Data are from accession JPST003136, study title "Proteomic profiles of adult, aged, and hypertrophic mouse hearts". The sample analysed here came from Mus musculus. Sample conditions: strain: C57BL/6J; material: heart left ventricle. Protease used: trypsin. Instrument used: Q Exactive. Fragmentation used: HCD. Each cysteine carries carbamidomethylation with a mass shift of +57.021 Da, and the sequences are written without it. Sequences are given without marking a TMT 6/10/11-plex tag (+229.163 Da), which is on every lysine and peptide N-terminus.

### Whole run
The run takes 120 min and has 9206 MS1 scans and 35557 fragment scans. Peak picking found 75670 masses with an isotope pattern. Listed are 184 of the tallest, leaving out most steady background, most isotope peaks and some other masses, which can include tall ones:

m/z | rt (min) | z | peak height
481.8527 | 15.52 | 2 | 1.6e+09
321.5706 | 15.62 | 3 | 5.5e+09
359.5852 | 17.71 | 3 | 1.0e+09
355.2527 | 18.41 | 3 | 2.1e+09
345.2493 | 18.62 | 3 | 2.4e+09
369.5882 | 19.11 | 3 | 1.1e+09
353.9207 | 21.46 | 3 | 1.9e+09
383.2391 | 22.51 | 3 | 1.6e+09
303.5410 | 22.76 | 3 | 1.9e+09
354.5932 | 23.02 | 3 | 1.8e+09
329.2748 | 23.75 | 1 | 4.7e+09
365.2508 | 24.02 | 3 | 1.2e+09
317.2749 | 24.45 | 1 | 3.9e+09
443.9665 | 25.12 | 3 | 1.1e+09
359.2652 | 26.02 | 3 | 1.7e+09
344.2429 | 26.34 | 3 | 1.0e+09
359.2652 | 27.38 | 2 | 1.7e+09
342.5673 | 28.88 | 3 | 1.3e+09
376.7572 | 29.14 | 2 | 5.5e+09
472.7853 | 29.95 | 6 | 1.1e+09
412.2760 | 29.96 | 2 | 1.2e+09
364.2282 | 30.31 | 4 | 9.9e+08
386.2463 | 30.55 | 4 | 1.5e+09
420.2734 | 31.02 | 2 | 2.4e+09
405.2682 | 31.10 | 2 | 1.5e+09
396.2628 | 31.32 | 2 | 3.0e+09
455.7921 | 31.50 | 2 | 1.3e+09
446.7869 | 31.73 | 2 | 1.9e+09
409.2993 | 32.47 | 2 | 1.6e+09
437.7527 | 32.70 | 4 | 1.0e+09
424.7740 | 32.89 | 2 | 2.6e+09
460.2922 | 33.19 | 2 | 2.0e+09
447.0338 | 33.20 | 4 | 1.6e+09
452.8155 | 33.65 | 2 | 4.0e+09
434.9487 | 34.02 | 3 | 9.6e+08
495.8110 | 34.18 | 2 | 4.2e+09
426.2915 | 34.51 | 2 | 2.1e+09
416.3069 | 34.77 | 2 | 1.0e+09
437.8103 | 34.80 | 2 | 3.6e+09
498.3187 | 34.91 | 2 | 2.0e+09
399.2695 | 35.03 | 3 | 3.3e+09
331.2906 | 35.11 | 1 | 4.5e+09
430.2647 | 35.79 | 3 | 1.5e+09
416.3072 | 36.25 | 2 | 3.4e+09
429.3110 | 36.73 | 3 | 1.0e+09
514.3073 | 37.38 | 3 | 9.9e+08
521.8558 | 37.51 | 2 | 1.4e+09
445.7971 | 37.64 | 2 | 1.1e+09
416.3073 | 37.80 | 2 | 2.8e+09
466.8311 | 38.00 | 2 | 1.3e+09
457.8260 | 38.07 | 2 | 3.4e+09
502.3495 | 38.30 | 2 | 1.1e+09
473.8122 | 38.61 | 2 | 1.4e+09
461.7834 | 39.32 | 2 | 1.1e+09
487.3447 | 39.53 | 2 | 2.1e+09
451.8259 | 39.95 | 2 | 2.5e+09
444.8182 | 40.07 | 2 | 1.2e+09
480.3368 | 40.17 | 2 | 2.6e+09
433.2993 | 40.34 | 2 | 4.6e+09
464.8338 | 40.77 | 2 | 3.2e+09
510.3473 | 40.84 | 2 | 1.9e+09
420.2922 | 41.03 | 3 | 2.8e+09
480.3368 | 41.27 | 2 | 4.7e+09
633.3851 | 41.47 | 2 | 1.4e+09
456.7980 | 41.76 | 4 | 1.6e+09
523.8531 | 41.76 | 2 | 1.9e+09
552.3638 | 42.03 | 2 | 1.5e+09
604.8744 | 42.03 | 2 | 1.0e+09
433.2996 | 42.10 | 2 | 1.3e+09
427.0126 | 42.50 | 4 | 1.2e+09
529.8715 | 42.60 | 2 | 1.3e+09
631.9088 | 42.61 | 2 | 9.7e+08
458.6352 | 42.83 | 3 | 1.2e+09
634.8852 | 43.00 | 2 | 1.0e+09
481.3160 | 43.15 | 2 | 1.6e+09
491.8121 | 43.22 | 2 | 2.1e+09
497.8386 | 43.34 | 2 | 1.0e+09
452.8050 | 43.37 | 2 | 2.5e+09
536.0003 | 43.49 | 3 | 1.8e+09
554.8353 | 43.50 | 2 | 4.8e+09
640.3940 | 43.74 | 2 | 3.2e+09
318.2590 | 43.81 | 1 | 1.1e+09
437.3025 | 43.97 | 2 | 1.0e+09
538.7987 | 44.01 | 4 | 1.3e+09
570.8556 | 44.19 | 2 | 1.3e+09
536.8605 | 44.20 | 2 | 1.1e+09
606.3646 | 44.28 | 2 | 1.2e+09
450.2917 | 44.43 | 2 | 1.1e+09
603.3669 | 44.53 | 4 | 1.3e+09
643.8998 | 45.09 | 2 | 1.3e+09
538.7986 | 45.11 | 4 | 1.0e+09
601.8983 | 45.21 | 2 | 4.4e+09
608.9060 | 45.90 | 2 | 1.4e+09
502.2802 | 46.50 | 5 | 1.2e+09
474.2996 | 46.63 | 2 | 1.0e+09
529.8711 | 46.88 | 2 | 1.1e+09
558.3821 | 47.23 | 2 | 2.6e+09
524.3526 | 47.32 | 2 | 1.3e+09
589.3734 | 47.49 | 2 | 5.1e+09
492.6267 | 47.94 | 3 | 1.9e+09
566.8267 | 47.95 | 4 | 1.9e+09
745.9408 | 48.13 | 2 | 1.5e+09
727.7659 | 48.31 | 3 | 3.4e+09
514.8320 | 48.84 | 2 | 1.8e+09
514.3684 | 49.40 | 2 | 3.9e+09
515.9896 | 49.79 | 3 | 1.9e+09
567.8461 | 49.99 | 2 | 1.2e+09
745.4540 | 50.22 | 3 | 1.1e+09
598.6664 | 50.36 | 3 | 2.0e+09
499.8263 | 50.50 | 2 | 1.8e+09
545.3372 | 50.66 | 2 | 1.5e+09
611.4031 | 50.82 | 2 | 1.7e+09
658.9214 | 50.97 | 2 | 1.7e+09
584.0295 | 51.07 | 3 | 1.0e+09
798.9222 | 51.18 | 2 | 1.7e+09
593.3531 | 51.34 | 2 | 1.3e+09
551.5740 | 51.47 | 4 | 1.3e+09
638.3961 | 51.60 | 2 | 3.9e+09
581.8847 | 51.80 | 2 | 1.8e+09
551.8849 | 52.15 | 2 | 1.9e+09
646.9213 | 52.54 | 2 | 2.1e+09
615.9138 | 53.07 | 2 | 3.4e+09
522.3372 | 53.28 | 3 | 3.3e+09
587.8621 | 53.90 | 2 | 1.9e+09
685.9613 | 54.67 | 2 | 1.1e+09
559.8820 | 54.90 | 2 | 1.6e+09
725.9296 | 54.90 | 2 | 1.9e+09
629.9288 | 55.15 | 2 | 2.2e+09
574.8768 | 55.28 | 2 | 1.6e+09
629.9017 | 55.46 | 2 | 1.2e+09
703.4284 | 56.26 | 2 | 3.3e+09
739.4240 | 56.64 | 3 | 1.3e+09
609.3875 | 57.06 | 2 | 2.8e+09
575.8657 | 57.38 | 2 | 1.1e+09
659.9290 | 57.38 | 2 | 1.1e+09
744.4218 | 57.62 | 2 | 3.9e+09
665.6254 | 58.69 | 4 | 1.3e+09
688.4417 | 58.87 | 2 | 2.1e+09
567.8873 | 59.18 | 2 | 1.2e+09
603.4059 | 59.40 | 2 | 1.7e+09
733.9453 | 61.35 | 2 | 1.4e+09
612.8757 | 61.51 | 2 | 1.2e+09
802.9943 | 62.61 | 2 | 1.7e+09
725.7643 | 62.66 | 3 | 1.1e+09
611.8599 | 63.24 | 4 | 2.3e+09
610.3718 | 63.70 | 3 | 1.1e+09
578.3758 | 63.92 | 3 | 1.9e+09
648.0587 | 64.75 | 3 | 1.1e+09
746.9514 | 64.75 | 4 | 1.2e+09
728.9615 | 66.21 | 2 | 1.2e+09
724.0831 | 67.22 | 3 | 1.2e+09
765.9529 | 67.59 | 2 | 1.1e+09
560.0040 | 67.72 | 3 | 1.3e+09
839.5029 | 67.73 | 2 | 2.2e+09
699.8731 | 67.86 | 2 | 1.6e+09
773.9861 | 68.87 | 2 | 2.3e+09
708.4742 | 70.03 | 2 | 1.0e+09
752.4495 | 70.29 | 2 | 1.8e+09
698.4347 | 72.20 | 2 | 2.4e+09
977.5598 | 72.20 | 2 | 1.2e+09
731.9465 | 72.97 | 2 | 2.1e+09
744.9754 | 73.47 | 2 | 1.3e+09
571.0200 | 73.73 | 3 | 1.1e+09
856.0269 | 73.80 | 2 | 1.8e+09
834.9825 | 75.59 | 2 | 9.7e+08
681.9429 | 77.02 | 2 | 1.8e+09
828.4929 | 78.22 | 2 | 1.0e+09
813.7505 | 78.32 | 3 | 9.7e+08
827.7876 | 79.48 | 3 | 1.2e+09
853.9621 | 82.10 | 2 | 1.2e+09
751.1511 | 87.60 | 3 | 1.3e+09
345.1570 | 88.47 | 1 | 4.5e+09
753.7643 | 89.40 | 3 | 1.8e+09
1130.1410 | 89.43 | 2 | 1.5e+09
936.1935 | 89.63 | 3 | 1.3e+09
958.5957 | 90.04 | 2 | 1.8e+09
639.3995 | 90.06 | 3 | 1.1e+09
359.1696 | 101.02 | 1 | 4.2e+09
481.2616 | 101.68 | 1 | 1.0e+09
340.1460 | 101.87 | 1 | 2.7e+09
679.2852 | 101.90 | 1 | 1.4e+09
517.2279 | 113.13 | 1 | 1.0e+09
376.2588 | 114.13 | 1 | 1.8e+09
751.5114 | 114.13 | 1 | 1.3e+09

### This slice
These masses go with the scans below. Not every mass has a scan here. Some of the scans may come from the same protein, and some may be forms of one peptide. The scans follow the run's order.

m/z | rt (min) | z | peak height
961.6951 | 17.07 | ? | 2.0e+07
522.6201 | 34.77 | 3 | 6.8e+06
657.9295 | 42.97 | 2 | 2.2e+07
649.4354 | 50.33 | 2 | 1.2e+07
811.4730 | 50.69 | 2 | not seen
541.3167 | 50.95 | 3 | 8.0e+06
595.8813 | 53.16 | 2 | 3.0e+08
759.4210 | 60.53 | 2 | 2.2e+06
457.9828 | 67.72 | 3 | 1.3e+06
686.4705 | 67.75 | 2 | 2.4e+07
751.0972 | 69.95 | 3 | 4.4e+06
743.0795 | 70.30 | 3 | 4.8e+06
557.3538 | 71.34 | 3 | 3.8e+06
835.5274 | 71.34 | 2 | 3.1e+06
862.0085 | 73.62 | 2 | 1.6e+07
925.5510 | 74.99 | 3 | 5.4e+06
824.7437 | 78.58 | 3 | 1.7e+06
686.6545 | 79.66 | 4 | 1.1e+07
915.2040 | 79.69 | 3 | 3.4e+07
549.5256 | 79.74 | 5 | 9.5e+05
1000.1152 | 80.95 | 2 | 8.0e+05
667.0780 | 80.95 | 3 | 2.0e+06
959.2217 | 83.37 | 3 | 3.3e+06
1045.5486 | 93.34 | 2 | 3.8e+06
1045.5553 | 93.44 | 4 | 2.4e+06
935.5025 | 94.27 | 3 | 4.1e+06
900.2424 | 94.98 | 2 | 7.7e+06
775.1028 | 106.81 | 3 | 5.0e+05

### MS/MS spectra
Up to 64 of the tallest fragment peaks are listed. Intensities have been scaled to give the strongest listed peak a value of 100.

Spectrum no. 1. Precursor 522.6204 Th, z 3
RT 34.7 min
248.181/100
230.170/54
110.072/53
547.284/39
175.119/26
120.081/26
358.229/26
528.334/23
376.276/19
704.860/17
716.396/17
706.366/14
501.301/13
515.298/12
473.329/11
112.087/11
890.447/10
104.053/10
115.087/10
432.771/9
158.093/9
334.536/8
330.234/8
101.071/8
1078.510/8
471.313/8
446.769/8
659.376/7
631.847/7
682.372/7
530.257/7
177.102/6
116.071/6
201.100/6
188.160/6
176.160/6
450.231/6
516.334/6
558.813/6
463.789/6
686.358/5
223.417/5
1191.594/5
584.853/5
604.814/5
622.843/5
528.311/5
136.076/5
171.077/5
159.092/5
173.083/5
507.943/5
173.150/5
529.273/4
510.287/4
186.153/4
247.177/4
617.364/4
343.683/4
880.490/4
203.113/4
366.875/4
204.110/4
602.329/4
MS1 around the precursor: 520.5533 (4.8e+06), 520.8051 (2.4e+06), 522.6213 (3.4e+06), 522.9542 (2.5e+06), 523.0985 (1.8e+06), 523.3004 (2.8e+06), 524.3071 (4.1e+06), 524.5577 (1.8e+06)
Explained peaks:
| m/z | ion |
|---|---|
| 101.071 | imm. Q |
| 104.053 | imm. M |
| 112.087 | imm. R-NH3 |
| 120.081 | imm. F |
| 158.093 | y1-NH3 |
| 175.119 | y1 |
| 230.170 | whole tag |
| 330.234 | a1 |
| 343.683 | y6-NH3²⁺ |
| 358.229 | b1 |
| 450.231 | y4 |
| 471.313 | b2 |
| 510.287 | b7²⁺ |
| 528.334 | b3 |
| 529.273 | y5-H2O |
| 530.257 | y5-NH3 |
| 547.284 | y5 |
| 558.813 | b8²⁺ |
| 602.329 | b9²⁺ |
| 604.814 | y11²⁺ |
| 659.376 | b4 |
| 686.358 | y6-NH3 |
| 716.396 | b5 |
| 890.447 | y8-NH3 |
| 1078.510 | y10-NH3 |
| 1191.594 | y11-NH3 |
Leading candidate: QIGMGFRPSSTR (prob. 99%)

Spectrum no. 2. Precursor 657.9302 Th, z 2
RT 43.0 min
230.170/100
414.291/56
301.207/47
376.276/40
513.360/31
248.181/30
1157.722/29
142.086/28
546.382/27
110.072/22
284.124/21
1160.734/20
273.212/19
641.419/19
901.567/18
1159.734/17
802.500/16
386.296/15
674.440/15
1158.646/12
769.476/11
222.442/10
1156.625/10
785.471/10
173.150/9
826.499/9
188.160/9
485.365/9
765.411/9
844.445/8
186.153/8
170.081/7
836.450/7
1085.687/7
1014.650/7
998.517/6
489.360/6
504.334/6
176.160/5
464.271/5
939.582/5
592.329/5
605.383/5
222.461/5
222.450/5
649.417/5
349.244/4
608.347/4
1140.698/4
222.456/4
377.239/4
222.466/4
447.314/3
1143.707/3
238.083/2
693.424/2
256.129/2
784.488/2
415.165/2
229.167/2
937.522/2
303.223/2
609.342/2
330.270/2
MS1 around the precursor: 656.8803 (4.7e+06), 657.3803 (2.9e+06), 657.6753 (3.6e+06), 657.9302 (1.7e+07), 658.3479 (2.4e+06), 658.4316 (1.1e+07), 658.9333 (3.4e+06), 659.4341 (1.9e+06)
Explained peaks:
| m/z | ion |
|---|---|
| 230.170 | whole tag |
| 273.212 | a1 |
| 301.207 | b1 |
| 376.276 | y1 |
| 386.296 | a2 |
| 414.291 | b2 |
| 485.365 | a3 |
| 489.360 | y2 |
| 513.360 | b3 |
| 546.382 | y3 |
| 641.419 | b4 |
| 649.417 | parent-NH3²⁺ |
| 674.440 | y4 |
| 769.476 | b5 |
| 785.471 | y5-NH3 |
| 802.500 | y5 |
| 826.499 | b6 |
| 901.567 | y6 |
| 939.582 | b7 |
| 1014.650 | y7 |
Leading candidate: ALVQQGLK (prob. 99%)

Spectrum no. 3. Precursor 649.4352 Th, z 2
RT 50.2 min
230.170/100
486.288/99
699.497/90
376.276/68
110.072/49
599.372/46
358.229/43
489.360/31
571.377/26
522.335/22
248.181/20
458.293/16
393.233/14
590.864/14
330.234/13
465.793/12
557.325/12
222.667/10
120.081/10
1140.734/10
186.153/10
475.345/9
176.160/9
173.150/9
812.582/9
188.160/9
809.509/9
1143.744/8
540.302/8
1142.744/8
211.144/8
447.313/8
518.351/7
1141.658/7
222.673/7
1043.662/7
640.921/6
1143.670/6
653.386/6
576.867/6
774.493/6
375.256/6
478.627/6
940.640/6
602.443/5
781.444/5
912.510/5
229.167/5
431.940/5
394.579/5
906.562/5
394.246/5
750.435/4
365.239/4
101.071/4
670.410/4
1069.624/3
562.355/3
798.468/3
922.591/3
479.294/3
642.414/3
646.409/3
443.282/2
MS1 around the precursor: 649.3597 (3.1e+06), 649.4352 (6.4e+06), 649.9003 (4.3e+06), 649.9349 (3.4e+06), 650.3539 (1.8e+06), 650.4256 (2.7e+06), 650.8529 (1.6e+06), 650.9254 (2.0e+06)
Explained peaks:
| m/z | ion |
|---|---|
| 101.071 | imm. Q |
| 211.144 | int. IP |
| 230.170 | whole tag |
| 330.234 | a1 |
| 358.229 | b1 |
| 376.276 | y1 |
| 458.293 | a2 |
| 486.288 | b2 |
| 489.360 | y2 |
| 571.377 | a3 |
| 599.372 | b3 |
| 602.443 | y3 |
| 640.921 | parent-NH3²⁺ |
| 699.497 | y4 |
| 809.509 | b5 |
| 812.582 | y5 |
| 922.591 | b6 |
| 940.640 | y6 |
Leading candidate: QQIPILK (prob. 99%)

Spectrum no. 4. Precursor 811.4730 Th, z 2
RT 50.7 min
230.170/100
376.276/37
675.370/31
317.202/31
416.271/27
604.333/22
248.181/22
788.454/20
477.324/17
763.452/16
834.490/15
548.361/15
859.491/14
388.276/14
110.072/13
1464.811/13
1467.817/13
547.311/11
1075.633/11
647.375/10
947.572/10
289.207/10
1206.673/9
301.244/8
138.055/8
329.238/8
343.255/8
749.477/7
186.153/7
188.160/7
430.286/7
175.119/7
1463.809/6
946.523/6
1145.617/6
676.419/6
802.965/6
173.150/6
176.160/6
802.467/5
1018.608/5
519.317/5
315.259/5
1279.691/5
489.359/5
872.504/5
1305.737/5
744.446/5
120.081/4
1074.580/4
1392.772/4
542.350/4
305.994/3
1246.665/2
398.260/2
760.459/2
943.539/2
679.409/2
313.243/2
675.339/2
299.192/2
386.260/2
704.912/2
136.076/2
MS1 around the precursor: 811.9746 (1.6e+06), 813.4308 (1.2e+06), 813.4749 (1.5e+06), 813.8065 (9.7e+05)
Explained peaks:
| m/z | ion |
|---|---|
| 230.170 | whole tag |
| 289.207 | a1 |
| 317.202 | b1 |
| 376.276 | y1 |
| 388.276 | a2 |
| 398.260 | b2-H2O |
| 416.271 | b2 |
| 477.324 | y2 |
| 519.317 | a3 |
| 547.311 | b3 |
| 548.361 | y3 |
| 604.333 | b4 |
| 647.375 | a5 |
| 675.370 | b5 |
| 676.419 | y4 |
| 760.459 | a6 |
| 763.452 | y5 |
| 788.454 | b6 |
| 802.467 | parent-H2O²⁺ |
| 802.965 | parent-NH3²⁺ |
| 834.490 | y6 |
| 859.491 | b7 |
| 946.523 | b8 |
| 947.572 | y7 |
| 1018.608 | y8 |
| 1074.580 | b9 |
| 1075.633 | y9 |
| 1145.617 | b10 |
| 1206.673 | y10 |
| 1246.665 | b11 |
| 1305.737 | y11 |
Leading candidate: SVMGALASQATK (prob. 99%)

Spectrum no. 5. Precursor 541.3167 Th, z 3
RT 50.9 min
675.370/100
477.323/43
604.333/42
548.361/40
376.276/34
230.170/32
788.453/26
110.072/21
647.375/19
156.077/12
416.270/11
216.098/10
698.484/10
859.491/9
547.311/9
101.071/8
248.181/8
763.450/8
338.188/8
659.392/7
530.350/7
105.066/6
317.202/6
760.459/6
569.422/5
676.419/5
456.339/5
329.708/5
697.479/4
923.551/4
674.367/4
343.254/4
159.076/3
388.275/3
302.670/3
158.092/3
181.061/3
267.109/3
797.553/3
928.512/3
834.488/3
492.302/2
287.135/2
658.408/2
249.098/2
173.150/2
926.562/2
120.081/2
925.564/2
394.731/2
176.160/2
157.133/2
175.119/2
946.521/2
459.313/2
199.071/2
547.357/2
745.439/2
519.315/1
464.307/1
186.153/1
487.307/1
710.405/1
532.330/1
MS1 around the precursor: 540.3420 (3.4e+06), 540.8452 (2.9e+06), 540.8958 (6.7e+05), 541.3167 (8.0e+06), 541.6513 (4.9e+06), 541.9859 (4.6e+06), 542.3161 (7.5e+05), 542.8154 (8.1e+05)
The same neutral mass as scan 4, at another charge and at about the same time. Recurring here: that scan's b7, b8, y1, y2, y3, y4, y5 and y6.
Explained peaks:
| m/z | ion |
|---|---|
| 101.071 | imm. Q |
| 159.076 | int. AS |
| 216.098 | int. SQ |
| 230.170 | whole tag |
| 287.135 | int. ASQ |
| 317.202 | b1 |
| 329.708 | y4-H2O²⁺ |
| 376.276 | y1 |
| 388.275 | a2 |
| 416.270 | b2 |
| 459.313 | y2-H2O |
| 477.323 | y2 |
| 519.315 | a3 |
| 530.350 | y3-H2O |
| 547.311 | b3 |
| 548.361 | y3 |
| 604.333 | b4 |
| 647.375 | a5 |
| 658.408 | y4-H2O |
| 659.392 | y4-NH3 |
| 675.370 | b5 |
| 676.419 | y4 |
| 745.439 | y5-H2O |
| 760.459 | a6 |
| 763.450 | y5 |
| 788.453 | b6 |
| 834.488 | y6 |
| 859.491 | b7 |
| 928.512 | b8-H2O |
| 946.521 | b8 |
Leading candidate: SVMGALASQATK (prob. 99%)

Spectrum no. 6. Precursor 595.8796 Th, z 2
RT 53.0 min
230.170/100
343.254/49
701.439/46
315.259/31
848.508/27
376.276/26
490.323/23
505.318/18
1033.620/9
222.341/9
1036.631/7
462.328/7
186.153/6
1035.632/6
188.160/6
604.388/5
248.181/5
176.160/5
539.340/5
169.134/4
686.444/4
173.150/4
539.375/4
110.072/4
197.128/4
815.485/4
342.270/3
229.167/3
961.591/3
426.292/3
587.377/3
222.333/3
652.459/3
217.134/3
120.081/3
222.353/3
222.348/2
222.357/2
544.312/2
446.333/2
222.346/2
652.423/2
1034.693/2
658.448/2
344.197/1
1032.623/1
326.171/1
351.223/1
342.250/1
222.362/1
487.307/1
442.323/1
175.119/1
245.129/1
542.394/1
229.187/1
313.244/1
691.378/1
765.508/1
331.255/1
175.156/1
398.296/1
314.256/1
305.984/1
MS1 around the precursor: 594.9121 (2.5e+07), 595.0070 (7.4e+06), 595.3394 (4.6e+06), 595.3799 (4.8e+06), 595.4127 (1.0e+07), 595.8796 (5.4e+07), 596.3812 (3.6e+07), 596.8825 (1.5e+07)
Explained peaks: nothing assigned
Leading candidate: no reliable match

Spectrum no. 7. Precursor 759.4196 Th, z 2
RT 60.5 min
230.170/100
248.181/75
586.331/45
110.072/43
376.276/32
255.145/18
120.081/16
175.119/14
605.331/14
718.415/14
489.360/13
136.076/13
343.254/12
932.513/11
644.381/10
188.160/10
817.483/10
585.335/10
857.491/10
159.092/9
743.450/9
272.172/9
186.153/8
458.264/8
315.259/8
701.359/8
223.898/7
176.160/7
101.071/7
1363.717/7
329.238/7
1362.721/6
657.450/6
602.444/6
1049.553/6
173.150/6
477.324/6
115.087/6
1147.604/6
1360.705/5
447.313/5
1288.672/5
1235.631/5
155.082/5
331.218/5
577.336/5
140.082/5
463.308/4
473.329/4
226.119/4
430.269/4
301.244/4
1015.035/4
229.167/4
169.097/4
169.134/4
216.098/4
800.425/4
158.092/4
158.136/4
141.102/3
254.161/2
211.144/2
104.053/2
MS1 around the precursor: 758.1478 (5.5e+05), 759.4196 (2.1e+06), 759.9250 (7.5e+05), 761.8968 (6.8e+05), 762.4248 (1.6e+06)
Explained peaks:
| m/z | ion |
|---|---|
| 104.053 | imm. M |
| 120.081 | imm. F |
| 158.092 | y1-NH3 |
| 175.119 | y1 |
| 230.170 | whole tag |
| 254.161 | y2-H2O |
| 255.145 | y2-NH3 |
| 272.172 | y2 |
| 430.269 | a2 |
| 458.264 | b2 |
| 577.336 | a3 |
| 586.331 | y5 |
| 605.331 | b3 |
| 701.359 | y6 |
| 718.415 | b4 |
| 800.425 | y7 |
| 817.483 | b5 |
| 932.513 | b6 |
| 1147.604 | b8 |
Leading candidate: PMFIVN(+0.98)TNVPR (prob. 99%)

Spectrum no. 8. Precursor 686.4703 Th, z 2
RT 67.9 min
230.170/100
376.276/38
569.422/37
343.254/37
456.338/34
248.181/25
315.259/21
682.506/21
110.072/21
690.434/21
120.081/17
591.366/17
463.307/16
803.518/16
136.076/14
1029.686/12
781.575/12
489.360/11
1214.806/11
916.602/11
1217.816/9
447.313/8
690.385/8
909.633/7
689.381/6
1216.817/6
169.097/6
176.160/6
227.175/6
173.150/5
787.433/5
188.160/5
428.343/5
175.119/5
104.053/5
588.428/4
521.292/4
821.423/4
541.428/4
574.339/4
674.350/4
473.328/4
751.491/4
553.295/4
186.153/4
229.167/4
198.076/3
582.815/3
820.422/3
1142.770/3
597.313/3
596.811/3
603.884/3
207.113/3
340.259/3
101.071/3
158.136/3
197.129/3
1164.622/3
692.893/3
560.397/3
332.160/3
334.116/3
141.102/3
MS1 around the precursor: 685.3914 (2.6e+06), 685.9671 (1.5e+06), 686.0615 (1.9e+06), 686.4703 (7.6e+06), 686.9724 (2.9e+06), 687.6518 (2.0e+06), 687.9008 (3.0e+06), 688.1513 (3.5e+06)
Explained peaks:
| m/z | ion |
|---|---|
| 101.071 | imm. Q |
| 227.175 | int. LL |
| 230.170 | whole tag |
| 315.259 | a1 |
| 340.259 | int. LLL |
| 343.254 | b1 |
| 376.276 | y1 |
| 428.343 | a2 |
| 456.338 | b2 |
| 463.307 | y2 |
| 541.428 | a3 |
| 569.422 | b3 |
| 574.339 | y3-NH3 |
| 591.366 | y3 |
| 682.506 | b4 |
| 690.434 | y4 |
| 781.575 | b5 |
| 803.518 | y5 |
| 909.633 | b6 |
| 916.602 | y6 |
| 1029.686 | y7 |
Leading candidate: LLLLVQSK (prob. 99%)

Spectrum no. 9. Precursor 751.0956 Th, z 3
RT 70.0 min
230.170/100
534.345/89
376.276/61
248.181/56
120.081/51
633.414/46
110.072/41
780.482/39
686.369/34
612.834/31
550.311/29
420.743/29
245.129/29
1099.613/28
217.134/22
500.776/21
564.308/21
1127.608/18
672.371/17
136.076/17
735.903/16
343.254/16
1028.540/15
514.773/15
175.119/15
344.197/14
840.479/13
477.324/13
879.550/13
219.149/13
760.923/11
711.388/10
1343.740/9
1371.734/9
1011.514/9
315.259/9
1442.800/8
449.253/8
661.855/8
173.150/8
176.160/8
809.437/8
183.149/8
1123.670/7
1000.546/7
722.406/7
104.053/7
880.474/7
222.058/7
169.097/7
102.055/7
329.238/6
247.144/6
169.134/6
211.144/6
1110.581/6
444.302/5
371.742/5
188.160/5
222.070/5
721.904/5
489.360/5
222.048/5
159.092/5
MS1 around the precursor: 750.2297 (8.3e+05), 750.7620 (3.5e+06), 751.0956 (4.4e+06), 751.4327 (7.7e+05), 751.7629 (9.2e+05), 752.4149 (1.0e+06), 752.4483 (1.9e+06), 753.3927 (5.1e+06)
Explained peaks:
| m/z | ion |
|---|---|
| 102.055 | imm. E |
| 104.053 | imm. M |
| 120.081 | imm. F |
| 217.134 | int. PF-CO |
| 219.149 | int. FV-CO |
| 230.170 | whole tag |
| 245.129 | int. PF |
| 247.144 | int. FV |
| 315.259 | a1 |
| 343.254 | b1 |
| 344.197 | int. VPF |
| 376.276 | y1 |
| 420.743 | b5²⁺ |
| 449.253 | b6²⁺ |
| 477.324 | y2 |
| 514.773 | b7²⁺ |
| 534.345 | y3 |
| 564.308 | b8²⁺ |
| 612.834 | b9²⁺ |
| 633.414 | y4 |
| 686.369 | b10²⁺ |
| 735.903 | b11²⁺ |
| 780.482 | y5 |
| 809.437 | b12²⁺ |
| 840.479 | b5 |
| 879.550 | y6 |
| 880.474 | b6-NH3 |
| 1000.546 | a7 |
| 1011.514 | b7-NH3 |
| 1028.540 | b7 |
| 1099.613 | a8 |
| 1110.581 | b8-NH3 |
| 1123.670 | y8 |
| 1127.608 | b8 |
| 1343.740 | a10 |
| 1371.734 | b10 |
Leading candidate: LPREDGMVPFVFVGTK with an M+1 precursor (prob. 99%)

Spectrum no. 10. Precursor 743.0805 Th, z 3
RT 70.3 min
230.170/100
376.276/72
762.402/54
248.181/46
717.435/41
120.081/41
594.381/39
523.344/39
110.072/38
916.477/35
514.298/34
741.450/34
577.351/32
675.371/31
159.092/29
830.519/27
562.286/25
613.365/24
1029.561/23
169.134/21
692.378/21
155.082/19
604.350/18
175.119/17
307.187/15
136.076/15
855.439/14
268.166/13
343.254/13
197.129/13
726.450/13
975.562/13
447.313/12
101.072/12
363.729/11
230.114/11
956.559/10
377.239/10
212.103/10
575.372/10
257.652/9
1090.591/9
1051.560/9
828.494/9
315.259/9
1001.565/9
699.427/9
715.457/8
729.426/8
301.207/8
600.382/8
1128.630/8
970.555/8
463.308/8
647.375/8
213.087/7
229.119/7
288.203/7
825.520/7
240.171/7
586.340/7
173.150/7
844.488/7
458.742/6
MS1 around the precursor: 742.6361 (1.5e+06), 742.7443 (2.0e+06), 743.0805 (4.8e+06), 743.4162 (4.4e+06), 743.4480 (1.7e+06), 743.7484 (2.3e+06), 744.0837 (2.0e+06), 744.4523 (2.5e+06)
Explained peaks:
| m/z | ion |
|---|---|
| 101.072 | imm. Q |
| 120.081 | imm. F |
| 230.170 | whole tag |
| 268.166 | int. PGL |
| 301.207 | b1 |
| 376.276 | y1 |
| 523.344 | y2 |
| 562.286 | b3 |
| 577.351 | y3-NH3 |
| 594.381 | y3 |
| 647.375 | y9-H2O²⁺ |
| 675.371 | b4 |
| 741.450 | y4 |
| 762.402 | b5 |
| 916.477 | b7 |
| 970.555 | y6 |
| 1001.565 | a8 |
| 1029.561 | b8 |
| 1128.630 | b9 |
Leading candidate: ATCISPGLVETQFAFK (prob. 99%)

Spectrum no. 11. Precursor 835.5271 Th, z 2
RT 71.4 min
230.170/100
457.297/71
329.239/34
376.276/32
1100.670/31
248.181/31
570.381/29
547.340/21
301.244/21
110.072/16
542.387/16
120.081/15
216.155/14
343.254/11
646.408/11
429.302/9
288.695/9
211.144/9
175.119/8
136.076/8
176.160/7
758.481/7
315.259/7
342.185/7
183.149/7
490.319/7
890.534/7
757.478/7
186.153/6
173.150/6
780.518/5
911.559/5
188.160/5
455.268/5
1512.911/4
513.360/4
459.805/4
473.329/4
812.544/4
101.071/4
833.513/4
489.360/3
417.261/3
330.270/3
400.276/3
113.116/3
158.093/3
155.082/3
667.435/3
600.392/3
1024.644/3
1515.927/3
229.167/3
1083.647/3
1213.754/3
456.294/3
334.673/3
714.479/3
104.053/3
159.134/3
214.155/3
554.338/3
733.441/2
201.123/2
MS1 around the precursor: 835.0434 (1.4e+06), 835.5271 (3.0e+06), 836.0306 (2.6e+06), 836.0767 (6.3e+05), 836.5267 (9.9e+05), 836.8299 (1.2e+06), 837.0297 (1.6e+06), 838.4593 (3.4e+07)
Explained peaks:
| m/z | ion |
|---|---|
| 101.071 | imm. Q |
| 104.053 | imm. M |
| 183.149 | int. IP-CO |
| 211.144 | int. IP |
| 230.170 | whole tag |
| 301.244 | a1 |
| 329.239 | b1 |
| 342.185 | int. PIM |
| 376.276 | y1 |
| 429.302 | a2 |
| 455.268 | int. IPIM |
| 457.297 | b2 |
| 490.319 | y2 |
| 542.387 | a3 |
| 547.340 | y3 |
| 554.338 | int. PIMLV |
| 570.381 | b3 |
| 646.408 | y4 |
| 667.435 | b4 |
| 780.518 | b5 |
| 890.534 | y6 |
| 911.559 | b6 |
| 1024.644 | b7 |
| 1083.647 | y8-NH3 |
| 1100.670 | y8 |
| 1213.754 | y9 |
Leading candidate: VQIPIMLVGNK (prob. 99%)

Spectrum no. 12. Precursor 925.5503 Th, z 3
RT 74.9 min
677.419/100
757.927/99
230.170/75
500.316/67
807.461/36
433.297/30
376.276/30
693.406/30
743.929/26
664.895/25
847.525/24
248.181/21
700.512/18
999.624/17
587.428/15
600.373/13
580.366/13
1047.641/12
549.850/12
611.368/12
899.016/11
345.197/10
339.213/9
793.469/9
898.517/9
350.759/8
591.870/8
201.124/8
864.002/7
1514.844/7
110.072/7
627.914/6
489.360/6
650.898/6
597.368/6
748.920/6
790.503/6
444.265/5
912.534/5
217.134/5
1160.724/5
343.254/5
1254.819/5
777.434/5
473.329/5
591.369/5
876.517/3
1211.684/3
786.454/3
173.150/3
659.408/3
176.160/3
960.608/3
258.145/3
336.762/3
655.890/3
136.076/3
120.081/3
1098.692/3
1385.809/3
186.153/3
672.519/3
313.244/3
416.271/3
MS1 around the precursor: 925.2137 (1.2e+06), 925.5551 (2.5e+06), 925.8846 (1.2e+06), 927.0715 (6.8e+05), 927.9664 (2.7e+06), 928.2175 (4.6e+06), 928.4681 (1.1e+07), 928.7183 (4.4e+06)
Explained peaks:
| m/z | ion |
|---|---|
| 120.081 | imm. F |
| 201.124 | int. VT |
| 230.170 | whole tag |
| 258.145 | int. SLG |
| 339.213 | y4²⁺ |
| 350.759 | b2²⁺ |
| 376.276 | y1 |
| 416.271 | y2-NH3 |
| 433.297 | y2 |
| 500.316 | b5²⁺ |
| 549.850 | b6²⁺ |
| 580.366 | y3 |
| 587.428 | b1 |
| 591.369 | b7-H2O²⁺ |
| 591.870 | b7-H2O²⁺+i |
| 600.373 | b7²⁺ |
| 655.890 | b8-H2O²⁺ |
| 659.408 | y4-H2O |
| 664.895 | b8²⁺ |
| 672.519 | a2 |
| 677.419 | y4 |
| 693.406 | b9²⁺ |
| 700.512 | b2 |
| 748.920 | b10-H2O²⁺ |
| 757.927 | b10²⁺ |
| 790.503 | y5 |
| 807.461 | b11²⁺ |
| 847.525 | y6 |
| 864.002 | b12²⁺ |
| 898.517 | b13-H2O²⁺ |
| 899.016 | b13-H2O²⁺+i |
| 960.608 | y7 |
| 999.624 | b5 |
| 1047.641 | y8 |
| 1098.692 | b6 |
| 1160.724 | y9 |
| 1385.809 | b9 |
| 1514.844 | b10 |
Leading candidate: KLPSDVTEGEVISLGLPFGK with an M+1 precursor (prob. 90%)

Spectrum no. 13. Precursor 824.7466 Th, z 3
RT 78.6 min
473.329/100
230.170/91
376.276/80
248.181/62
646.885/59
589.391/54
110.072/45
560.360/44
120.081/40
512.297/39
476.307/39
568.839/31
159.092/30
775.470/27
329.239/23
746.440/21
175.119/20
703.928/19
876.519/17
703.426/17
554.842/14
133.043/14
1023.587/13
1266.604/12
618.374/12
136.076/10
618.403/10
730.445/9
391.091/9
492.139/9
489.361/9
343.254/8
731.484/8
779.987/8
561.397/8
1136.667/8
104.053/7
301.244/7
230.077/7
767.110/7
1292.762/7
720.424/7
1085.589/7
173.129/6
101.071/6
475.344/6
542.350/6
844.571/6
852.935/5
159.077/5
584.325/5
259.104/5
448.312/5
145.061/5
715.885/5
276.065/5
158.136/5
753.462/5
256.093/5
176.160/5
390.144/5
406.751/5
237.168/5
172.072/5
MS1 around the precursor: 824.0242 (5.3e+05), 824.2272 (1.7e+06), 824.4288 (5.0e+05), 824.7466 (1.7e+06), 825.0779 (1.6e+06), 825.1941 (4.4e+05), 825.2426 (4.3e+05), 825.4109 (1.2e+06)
Explained peaks:
| m/z | ion |
|---|---|
| 104.053 | imm. M |
| 120.081 | imm. F |
| 133.043 | imm. C(cam) |
| 145.061 | int. SG |
| 159.077 | int. AS |
| 159.092 | imm. W |
| 172.072 | int. GN |
| 230.170 | whole tag |
| 237.168 | y2²⁺ |
| 259.104 | int. SGN |
| 276.065 | int. CD |
| 301.244 | a1 |
| 329.239 | b1 |
| 376.276 | y1 |
| 390.144 | int. SGNM |
| 391.091 | int. CDD |
| 448.312 | a2 |
| 473.329 | y2 |
| 476.307 | b2 |
| 492.139 | int. TCDD |
| 542.350 | y3-H2O |
| 560.360 | y3 |
| 561.397 | a3 |
| 589.391 | b3 |
| 746.440 | y4 |
| 775.470 | b4 |
| 876.519 | b5 |
| 1266.604 | b8 |
Leading candidate: VFIWTCDDASGNMWSPK (prob. 90%)

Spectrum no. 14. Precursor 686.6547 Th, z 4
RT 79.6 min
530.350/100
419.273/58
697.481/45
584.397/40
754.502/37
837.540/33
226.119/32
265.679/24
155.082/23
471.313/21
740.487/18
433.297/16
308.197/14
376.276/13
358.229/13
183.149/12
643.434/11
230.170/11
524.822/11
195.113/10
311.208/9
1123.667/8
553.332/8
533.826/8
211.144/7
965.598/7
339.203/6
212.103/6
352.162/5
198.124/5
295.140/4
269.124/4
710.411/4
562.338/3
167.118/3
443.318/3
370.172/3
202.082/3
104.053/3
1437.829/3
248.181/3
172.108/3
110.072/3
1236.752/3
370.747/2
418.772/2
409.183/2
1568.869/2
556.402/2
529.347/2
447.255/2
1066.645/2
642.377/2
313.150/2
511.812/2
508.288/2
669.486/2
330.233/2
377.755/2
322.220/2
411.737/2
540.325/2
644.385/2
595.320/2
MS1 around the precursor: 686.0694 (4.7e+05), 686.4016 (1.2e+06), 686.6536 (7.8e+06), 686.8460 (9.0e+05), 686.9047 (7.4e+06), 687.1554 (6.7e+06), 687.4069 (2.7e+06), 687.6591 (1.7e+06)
Explained peaks:
| m/z | ion |
|---|---|
| 104.053 | imm. M |
| 155.082 | int. GP |
| 167.118 | int. PP-CO |
| 183.149 | int. LP-CO |
| 195.113 | int. PP |
| 202.082 | int. SGG |
| 211.144 | int. LP |
| 212.103 | int. PN |
| 226.119 | int. PGA |
| 230.170 | whole tag |
| 265.679 | y3²⁺ |
| 269.124 | int. GPN |
| 295.140 | int. PNT-H2O |
| 308.197 | int. LPP |
| 313.150 | int. PNT |
| 322.220 | y4²⁺ |
| 330.233 | a1 |
| 339.203 | int. PGAL |
| 358.229 | b1 |
| 370.172 | int. GPNT |
| 370.747 | y5²⁺ |
| 376.276 | y1 |
| 419.273 | y6²⁺ |
| 433.297 | y2 |
| 443.318 | a2 |
| 471.313 | b2 |
| 530.350 | y3 |
| 556.402 | a3 |
| 584.397 | b3 |
| 643.434 | y4 |
| 669.486 | a4 |
| 697.481 | b4 |
| 740.487 | y5 |
| 754.502 | b5 |
| 837.540 | y6 |
| 965.598 | b7 |
| 1066.645 | b8 |
| 1123.667 | b9 |
| 1236.752 | b10 |
| 1437.829 | b13 |
| 1568.869 | b14 |
Leading candidate: QILLGPNTGLSGGMPGALPPLPGK (prob. 99%)

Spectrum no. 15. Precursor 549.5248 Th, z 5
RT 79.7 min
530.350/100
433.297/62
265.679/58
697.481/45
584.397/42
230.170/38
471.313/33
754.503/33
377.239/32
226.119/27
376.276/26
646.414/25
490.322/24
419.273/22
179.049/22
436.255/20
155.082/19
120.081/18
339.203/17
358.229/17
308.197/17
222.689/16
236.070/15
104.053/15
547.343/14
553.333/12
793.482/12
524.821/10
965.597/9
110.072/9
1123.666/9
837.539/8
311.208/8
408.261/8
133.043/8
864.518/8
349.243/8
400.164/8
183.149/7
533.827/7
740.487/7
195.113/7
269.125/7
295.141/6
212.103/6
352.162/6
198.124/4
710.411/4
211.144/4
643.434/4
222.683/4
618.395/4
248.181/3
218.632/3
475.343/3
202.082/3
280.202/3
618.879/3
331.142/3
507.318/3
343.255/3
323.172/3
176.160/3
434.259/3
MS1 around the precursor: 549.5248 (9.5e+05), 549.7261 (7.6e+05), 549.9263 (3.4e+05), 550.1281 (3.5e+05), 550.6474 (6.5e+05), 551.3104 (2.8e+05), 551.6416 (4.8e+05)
Same neutral mass as scan 14, in a different charge state and at about the same time. The peaks in common include that scan's y1, y2, y3, y3²⁺, y4, y5, y6 and y6²⁺.
Explained peaks:
| m/z | ion |
|---|---|
| 104.053 | imm. M |
| 155.082 | int. GP |
| 183.149 | int. LP-CO |
| 195.113 | int. PP |
| 202.082 | int. SGG |
| 211.144 | int. LP |
| 212.103 | int. PN |
| 226.119 | int. PGA |
| 230.170 | whole tag |
| 265.679 | y3²⁺ |
| 269.125 | int. GPN |
| 308.197 | int. LPP |
| 339.203 | int. PGAL |
| 358.229 | b1 |
| 376.276 | y1 |
| 419.273 | y6²⁺ |
| 433.297 | y2 |
| 436.255 | int. PGALP |
| 471.313 | b2 |
| 530.350 | y3 |
| 584.397 | b3 |
| 643.434 | y4 |
| 697.481 | b4 |
| 740.487 | y5 |
| 754.503 | b5 |
| 837.539 | y6 |
| 965.597 | b7 |
| 1123.666 | b9 |
Leading candidate: QILLGPNTGLSGGMPGALPPLPGK (prob. 99%)

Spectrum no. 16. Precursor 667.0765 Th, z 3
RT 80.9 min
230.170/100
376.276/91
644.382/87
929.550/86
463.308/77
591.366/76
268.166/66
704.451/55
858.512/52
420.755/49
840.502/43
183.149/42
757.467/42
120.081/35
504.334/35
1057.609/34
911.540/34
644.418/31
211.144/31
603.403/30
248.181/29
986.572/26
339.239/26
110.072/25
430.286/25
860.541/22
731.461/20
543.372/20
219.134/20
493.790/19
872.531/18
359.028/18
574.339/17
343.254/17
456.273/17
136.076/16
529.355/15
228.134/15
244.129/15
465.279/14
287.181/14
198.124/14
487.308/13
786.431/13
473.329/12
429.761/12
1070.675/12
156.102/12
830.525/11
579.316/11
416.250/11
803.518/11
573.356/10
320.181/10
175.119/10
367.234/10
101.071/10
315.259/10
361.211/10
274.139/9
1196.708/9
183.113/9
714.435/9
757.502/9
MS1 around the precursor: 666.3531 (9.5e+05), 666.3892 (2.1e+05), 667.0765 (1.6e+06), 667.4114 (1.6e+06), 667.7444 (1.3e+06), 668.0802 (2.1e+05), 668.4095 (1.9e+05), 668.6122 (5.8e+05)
Explained peaks:
| m/z | ion |
|---|---|
| 101.071 | imm. Q |
| 183.149 | int. PL-CO |
| 211.144 | int. PL |
| 230.170 | whole tag |
| 268.166 | int. PLG |
| 287.181 | y3-H2O²⁺ |
| 315.259 | a1 |
| 343.254 | b1 |
| 367.234 | int. PLGV |
| 376.276 | y1 |
| 430.286 | b2 |
| 463.308 | y2 |
| 529.355 | b3 |
| 573.356 | y3-H2O |
| 574.339 | y3-NH3 |
| 591.366 | y3 |
| 644.382 | b4 |
| 704.451 | y4 |
| 757.467 | b5 |
| 803.518 | y5 |
| 840.502 | b6-H2O |
| 858.512 | b6 |
| 860.541 | y6 |
| 911.540 | b7-H2O |
| 929.550 | b7 |
| 1070.675 | y8 |
| 1196.708 | b10 |
Leading candidate: LSVDLTAPLGVLQSK (prob. 99%)

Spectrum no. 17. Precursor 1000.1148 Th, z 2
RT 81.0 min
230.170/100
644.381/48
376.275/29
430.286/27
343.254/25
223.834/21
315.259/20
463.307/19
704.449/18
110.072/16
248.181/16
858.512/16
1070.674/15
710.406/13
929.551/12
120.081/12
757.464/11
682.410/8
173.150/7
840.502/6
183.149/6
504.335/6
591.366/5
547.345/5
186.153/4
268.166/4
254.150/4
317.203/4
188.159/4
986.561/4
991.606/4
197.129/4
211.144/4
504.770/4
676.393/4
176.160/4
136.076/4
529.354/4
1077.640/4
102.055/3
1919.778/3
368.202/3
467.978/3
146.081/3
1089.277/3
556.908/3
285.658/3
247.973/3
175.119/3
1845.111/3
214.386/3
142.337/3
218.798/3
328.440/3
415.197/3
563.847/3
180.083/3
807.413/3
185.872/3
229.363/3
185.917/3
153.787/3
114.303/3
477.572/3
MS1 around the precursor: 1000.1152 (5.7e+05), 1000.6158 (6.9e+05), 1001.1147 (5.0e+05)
The same neutral mass as scan 16, in a different charge state and at about the same time. Shared peaks include that scan's b5, b6, b7, y1, y2, y3, y4 and y8.
Explained peaks:
| m/z | ion |
|---|---|
| 183.149 | int. PL-CO |
| 211.144 | int. PL |
| 230.170 | whole tag |
| 268.166 | int. PLG |
| 315.259 | a1 |
| 343.254 | b1 |
| 376.275 | y1 |
| 430.286 | b2 |
| 463.307 | y2 |
| 529.354 | b3 |
| 591.366 | y3 |
| 644.381 | b4 |
| 704.449 | y4 |
| 757.464 | b5 |
| 840.502 | b6-H2O |
| 858.512 | b6 |
| 929.551 | b7 |
| 991.606 | parent-NH3²⁺ |
| 1070.674 | y8 |
Leading candidate: LSVDLTAPLGVLQSK (prob. 99%)

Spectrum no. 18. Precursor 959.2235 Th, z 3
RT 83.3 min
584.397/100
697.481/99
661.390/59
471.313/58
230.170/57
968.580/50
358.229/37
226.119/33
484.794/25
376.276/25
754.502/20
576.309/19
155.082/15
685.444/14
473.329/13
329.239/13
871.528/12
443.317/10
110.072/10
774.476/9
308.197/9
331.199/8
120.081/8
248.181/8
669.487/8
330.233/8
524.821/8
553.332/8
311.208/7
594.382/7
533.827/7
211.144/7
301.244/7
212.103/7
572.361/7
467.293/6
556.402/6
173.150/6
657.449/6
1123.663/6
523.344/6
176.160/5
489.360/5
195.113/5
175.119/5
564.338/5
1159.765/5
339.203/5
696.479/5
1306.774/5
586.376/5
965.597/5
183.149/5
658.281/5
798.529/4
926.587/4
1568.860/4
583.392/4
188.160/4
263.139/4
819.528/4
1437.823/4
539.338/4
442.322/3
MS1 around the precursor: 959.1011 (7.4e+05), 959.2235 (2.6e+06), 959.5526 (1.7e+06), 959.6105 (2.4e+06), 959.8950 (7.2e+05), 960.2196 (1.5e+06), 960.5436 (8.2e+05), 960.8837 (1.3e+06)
Explained peaks:
| m/z | ion |
|---|---|
| 155.082 | int. GP |
| 183.149 | int. LP-CO |
| 195.113 | int. PP |
| 211.144 | int. LP |
| 212.103 | int. PN |
| 226.119 | int. PGA |
| 230.170 | whole tag |
| 308.197 | int. LPP |
| 330.233 | a1 |
| 331.199 | y4²⁺ |
| 339.203 | int. PGAL |
| 358.229 | b1 |
| 443.317 | a2 |
| 471.313 | b2 |
| 484.794 | y7²⁺ |
| 556.402 | a3 |
| 564.338 | y3 |
| 584.397 | b3 |
| 661.390 | y4 |
| 669.487 | a4 |
| 697.481 | b4 |
| 754.502 | b5 |
| 774.476 | y5 |
| 819.528 | int. PPLPGK |
| 871.528 | y6 |
| 965.597 | b7 |
| 968.580 | y7 |
| 1123.663 | b9 |
| 1306.774 | y11 |
| 1437.823 | b13 |
| 1568.860 | b14 |
Leading candidate: QILLGPNTGLSGGMPGALPPLPGKM with an M+1 precursor (prob. 99%)

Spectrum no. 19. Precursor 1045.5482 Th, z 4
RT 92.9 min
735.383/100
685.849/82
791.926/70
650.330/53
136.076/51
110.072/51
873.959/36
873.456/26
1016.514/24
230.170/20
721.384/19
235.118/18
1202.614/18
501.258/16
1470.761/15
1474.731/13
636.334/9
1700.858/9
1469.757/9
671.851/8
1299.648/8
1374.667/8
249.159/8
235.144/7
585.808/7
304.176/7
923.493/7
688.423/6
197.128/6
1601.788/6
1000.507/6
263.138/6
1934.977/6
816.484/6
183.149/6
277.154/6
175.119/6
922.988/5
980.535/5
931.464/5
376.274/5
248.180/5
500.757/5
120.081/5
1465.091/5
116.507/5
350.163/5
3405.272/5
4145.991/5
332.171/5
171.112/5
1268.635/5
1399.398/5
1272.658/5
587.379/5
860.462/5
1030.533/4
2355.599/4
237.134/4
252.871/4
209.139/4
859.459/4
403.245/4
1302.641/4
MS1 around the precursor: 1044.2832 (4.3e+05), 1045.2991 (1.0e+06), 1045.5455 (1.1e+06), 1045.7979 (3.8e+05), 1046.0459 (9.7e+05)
Explained peaks:
| m/z | ion |
|---|---|
| 110.072 | imm. H |
| 136.076 | imm. Y |
| 171.112 | int. VA |
| 209.139 | int. HV-CO |
| 230.170 | whole tag |
| 235.118 | int. PH |
| 235.144 | int. YV-CO |
| 237.134 | int. HV |
| 249.159 | int. IY-CO |
| 263.138 | int. YV |
| 277.154 | int. IY |
| 332.171 | int. PPH |
| 500.757 | b6²⁺ |
| 501.258 | b6²⁺+i |
| 585.808 | b8²⁺ |
| 650.330 | b9²⁺ |
| 685.849 | b10²⁺ |
| 735.383 | b11²⁺ |
| 791.926 | b12²⁺ |
| 859.459 | b21³⁺ |
| 873.456 | b13²⁺ |
| 873.959 | b13²⁺+i |
| 922.988 | b14²⁺ |
| 923.493 | b14²⁺+i |
| 1000.507 | b6 |
| 1016.514 | y18²⁺ |
| 1202.614 | y10 |
| 1299.648 | b9 |
| 1374.667 | y12 |
| 1469.757 | b11 |
| 1470.761 | b11+i |
| 1601.788 | y14 |
| 1700.858 | y15 |
| 1934.977 | y17 |
Leading candidate: CLRPEDVAEAVIYVLSTPPHVQVGDIQMRPTEQVT with an M+2 precursor (prob. 90%)

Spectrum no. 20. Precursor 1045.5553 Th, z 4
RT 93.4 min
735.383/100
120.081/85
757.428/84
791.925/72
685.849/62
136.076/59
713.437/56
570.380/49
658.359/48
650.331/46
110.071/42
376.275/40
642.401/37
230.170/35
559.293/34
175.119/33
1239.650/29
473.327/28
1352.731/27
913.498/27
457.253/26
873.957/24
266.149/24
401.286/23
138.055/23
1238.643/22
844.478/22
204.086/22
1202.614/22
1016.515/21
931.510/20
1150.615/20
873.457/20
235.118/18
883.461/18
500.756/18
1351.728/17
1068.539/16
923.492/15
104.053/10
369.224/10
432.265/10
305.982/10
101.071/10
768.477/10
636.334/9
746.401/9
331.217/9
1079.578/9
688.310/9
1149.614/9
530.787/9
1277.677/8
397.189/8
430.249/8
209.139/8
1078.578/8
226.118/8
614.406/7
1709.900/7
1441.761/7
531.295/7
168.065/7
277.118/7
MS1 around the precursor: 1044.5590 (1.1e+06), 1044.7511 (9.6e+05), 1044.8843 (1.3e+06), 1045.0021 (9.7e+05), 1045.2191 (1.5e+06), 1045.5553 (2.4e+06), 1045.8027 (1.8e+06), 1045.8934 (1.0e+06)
Explained peaks:
| m/z | ion |
|---|---|
| 101.071 | imm. Q |
| 104.053 | imm. M |
| 110.071 | imm. H |
| 136.076 | imm. Y |
| 230.170 | whole tag |
| 500.756 | b6²⁺ |
| 650.331 | b9²⁺ |
| 685.849 | b10²⁺ |
| 735.383 | b11²⁺ |
| 791.925 | b12²⁺ |
| 873.457 | b13²⁺ |
| 873.957 | b13²⁺+i |
| 1016.515 | y18²⁺ |
| 1202.614 | y10 |
Leading candidate: CLRPEDVAEAVIYVLSTPPHVQVGDIQMRPTEQVT with an M+2 precursor (prob. 90%)

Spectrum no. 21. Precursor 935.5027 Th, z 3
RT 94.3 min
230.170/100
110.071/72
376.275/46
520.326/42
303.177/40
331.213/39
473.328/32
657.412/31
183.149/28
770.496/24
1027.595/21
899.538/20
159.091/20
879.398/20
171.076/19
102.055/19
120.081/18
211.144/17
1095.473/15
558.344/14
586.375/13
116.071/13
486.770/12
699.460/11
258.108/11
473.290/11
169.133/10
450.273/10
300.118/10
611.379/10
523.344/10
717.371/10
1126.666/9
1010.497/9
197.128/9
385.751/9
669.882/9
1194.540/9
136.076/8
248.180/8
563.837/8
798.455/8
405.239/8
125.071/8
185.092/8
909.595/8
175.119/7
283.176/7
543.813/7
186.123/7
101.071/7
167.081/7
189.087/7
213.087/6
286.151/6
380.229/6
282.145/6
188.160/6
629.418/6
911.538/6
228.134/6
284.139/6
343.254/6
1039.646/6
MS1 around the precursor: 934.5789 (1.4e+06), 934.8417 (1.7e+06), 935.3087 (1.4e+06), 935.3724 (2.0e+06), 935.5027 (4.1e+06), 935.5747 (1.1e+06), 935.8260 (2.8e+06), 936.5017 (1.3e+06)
Explained peaks:
| m/z | ion |
|---|---|
| 101.071 | imm. Q |
| 102.055 | imm. E |
| 175.119 | y1 |
| 230.170 | whole tag |
| 286.151 | y2-NH3 |
| 303.177 | y2 |
| 343.254 | b1 |
| 558.344 | b3 |
| 629.418 | a4 |
| 657.412 | b4 |
| 770.496 | b5 |
| 879.398 | y8 |
| 899.538 | b6 |
| 1027.595 | b7 |
| 1095.473 | y10 |
| 1126.666 | b8 |
| 1194.540 | y11 |
Leading candidate: LTNVLEQVLNSGLVTDGTMATDQR (prob. 90%)

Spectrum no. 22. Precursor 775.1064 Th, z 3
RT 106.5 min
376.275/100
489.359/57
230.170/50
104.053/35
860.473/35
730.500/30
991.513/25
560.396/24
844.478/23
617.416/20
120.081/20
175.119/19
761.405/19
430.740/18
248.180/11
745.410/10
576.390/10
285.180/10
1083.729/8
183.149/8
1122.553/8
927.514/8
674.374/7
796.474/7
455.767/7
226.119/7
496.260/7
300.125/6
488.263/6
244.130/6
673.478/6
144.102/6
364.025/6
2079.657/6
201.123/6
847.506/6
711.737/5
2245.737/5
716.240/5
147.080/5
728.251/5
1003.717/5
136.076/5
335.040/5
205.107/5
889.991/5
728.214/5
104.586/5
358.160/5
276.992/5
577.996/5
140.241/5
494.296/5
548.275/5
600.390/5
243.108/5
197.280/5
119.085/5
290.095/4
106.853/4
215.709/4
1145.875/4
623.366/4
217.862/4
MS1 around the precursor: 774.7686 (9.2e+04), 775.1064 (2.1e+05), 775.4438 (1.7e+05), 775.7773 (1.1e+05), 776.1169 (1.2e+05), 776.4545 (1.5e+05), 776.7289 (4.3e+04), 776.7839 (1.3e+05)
Explained peaks:
| m/z | ion |
|---|---|
| 104.053 | imm. M |
| 230.170 | whole tag |
| 358.160 | int. LDE |
| 376.275 | y1 |
| 489.359 | y2 |
| 600.390 | y3-NH3 |
| 617.416 | y3 |
| 730.500 | y4 |
| 761.405 | b5 |
| 796.474 | b6-CH4SO |
| 860.473 | b6 |
| 927.514 | b7-CH4SO |
| 991.513 | b7 |
| 1122.553 | b8 |
Leading candidate: M(+15.99)VVDAVMMLDELLQLK with an M+1 precursor (prob. 90%) / MVVDAVM(+15.99)MLDELLQLK with an M+1 precursor (prob. 5%)

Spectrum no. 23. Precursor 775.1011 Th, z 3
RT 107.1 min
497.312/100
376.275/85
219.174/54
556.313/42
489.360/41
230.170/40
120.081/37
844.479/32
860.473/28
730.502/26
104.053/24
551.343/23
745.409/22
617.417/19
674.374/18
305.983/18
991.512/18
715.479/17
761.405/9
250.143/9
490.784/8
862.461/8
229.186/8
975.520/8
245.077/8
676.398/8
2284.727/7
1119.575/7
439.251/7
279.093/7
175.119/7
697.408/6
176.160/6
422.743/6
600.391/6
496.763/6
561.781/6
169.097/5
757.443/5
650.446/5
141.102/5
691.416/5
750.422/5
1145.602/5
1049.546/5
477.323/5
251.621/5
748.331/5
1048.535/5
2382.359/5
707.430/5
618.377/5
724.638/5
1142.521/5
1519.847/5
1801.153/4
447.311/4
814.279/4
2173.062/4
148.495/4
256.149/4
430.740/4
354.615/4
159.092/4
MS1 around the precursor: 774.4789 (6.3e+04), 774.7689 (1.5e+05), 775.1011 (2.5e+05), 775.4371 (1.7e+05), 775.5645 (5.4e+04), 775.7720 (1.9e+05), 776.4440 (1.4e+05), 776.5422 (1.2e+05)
Explained peaks:
| m/z | ion |
|---|---|
| 104.053 | imm. M |
| 230.170 | whole tag |
| 376.275 | y1 |
| 489.360 | y2 |
| 600.391 | y3-NH3 |
| 617.417 | y3 |
| 674.374 | b4 |
| 730.502 | y4 |
| 745.409 | b5 |
| 844.479 | b6 |
| 991.512 | b7 |
Leading candidate: MVVDAVM(+15.99)MLDELLQLK with an M+1 precursor (prob. 75%) / MVVDAVMM(+15.99)LDELLQLK with an M+1 precursor (prob. 25%)

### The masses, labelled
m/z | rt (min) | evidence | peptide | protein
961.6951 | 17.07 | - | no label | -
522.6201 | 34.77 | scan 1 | QIGMGFRPSSTR | Fxr1
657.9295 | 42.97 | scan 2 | ALVQQGLK | Dhrs11
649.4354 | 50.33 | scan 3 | QQIPILK | Nit2
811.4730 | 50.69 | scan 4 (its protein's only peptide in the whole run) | SVMGALASQATK | Psmd4 (rests on one peptide)
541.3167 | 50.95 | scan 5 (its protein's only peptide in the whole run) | SVMGALASQATK | Psmd4 (rests on one peptide)
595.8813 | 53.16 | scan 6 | no label | -
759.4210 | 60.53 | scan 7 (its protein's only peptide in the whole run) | PMFIVN(+0.98)TNVPR | Mif (rests on one peptide)
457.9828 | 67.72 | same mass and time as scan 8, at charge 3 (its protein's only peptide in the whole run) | LLLLVQSK | Nol3 (rests on one peptide)
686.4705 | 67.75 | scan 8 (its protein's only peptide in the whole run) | LLLLVQSK | Nol3 (rests on one peptide)
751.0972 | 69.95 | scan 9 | LPREDGMVPFVFVGTK with an M+1 precursor | Fxr1
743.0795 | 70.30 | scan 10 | ATCISPGLVETQFAFK | Dhrs11
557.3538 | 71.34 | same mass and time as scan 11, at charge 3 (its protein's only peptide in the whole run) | VQIPIMLVGNK | Rheb (rests on one peptide)
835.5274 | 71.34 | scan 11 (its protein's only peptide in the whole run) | VQIPIMLVGNK | Rheb (rests on one peptide)
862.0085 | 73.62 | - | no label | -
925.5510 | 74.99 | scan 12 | KLPSDVTEGEVISLGLPFGK with an M+1 precursor | Ptbp1
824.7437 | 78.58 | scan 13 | VFIWTCDDASGNMWSPK | Sec13
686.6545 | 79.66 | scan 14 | QILLGPNTGLSGGMPGALPPLPGK | Tomm22
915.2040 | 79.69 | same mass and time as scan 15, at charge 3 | QILLGPNTGLSGGMPGALPPLPGK | Tomm22
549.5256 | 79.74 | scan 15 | QILLGPNTGLSGGMPGALPPLPGK | Tomm22
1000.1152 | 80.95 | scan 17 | LSVDLTAPLGVLQSK | Mybbp1a
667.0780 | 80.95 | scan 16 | LSVDLTAPLGVLQSK | Mybbp1a
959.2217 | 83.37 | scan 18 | QILLGPNTGLSGGMPGALPPLPGKM with an M+1 precursor | Tomm22
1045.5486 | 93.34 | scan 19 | CLRPEDVAEAVIYVLSTPPHVQVGDIQMRPTEQVT with an M+2 precursor | Dhrs11
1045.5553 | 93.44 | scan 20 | CLRPEDVAEAVIYVLSTPPHVQVGDIQMRPTEQVT with an M+2 precursor | Dhrs11
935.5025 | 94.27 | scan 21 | LTNVLEQVLNSGLVTDGTMATDQR | D2hgdh
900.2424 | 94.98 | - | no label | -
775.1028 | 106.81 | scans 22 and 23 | M(+15.99)VVDAVMMLDELLQLK with an M+1 precursor (site uncertain) | Cct7

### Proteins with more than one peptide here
- Scans 1 and 9: 2 peptides of RNA-binding protein FXR1 (Fxr1, Q61584). These scans cover residues 326-341 and 377-388 of its 677 residues.
- Scans 2, 10, 19 and 20: 3 peptides of Dehydrogenase/reductase SDR family member 11 (Dhrs11, Q3U0B3). These scans cover residues 30-37, 193-208 and 226-260 of its 260 residues.
- Scans 14, 15 and 18: 2 peptides of Mitochondrial import receptor subunit TOM22 homolog (Tomm22, Q9CPQ3). These scans cover residues 118-142 of its 142 residues.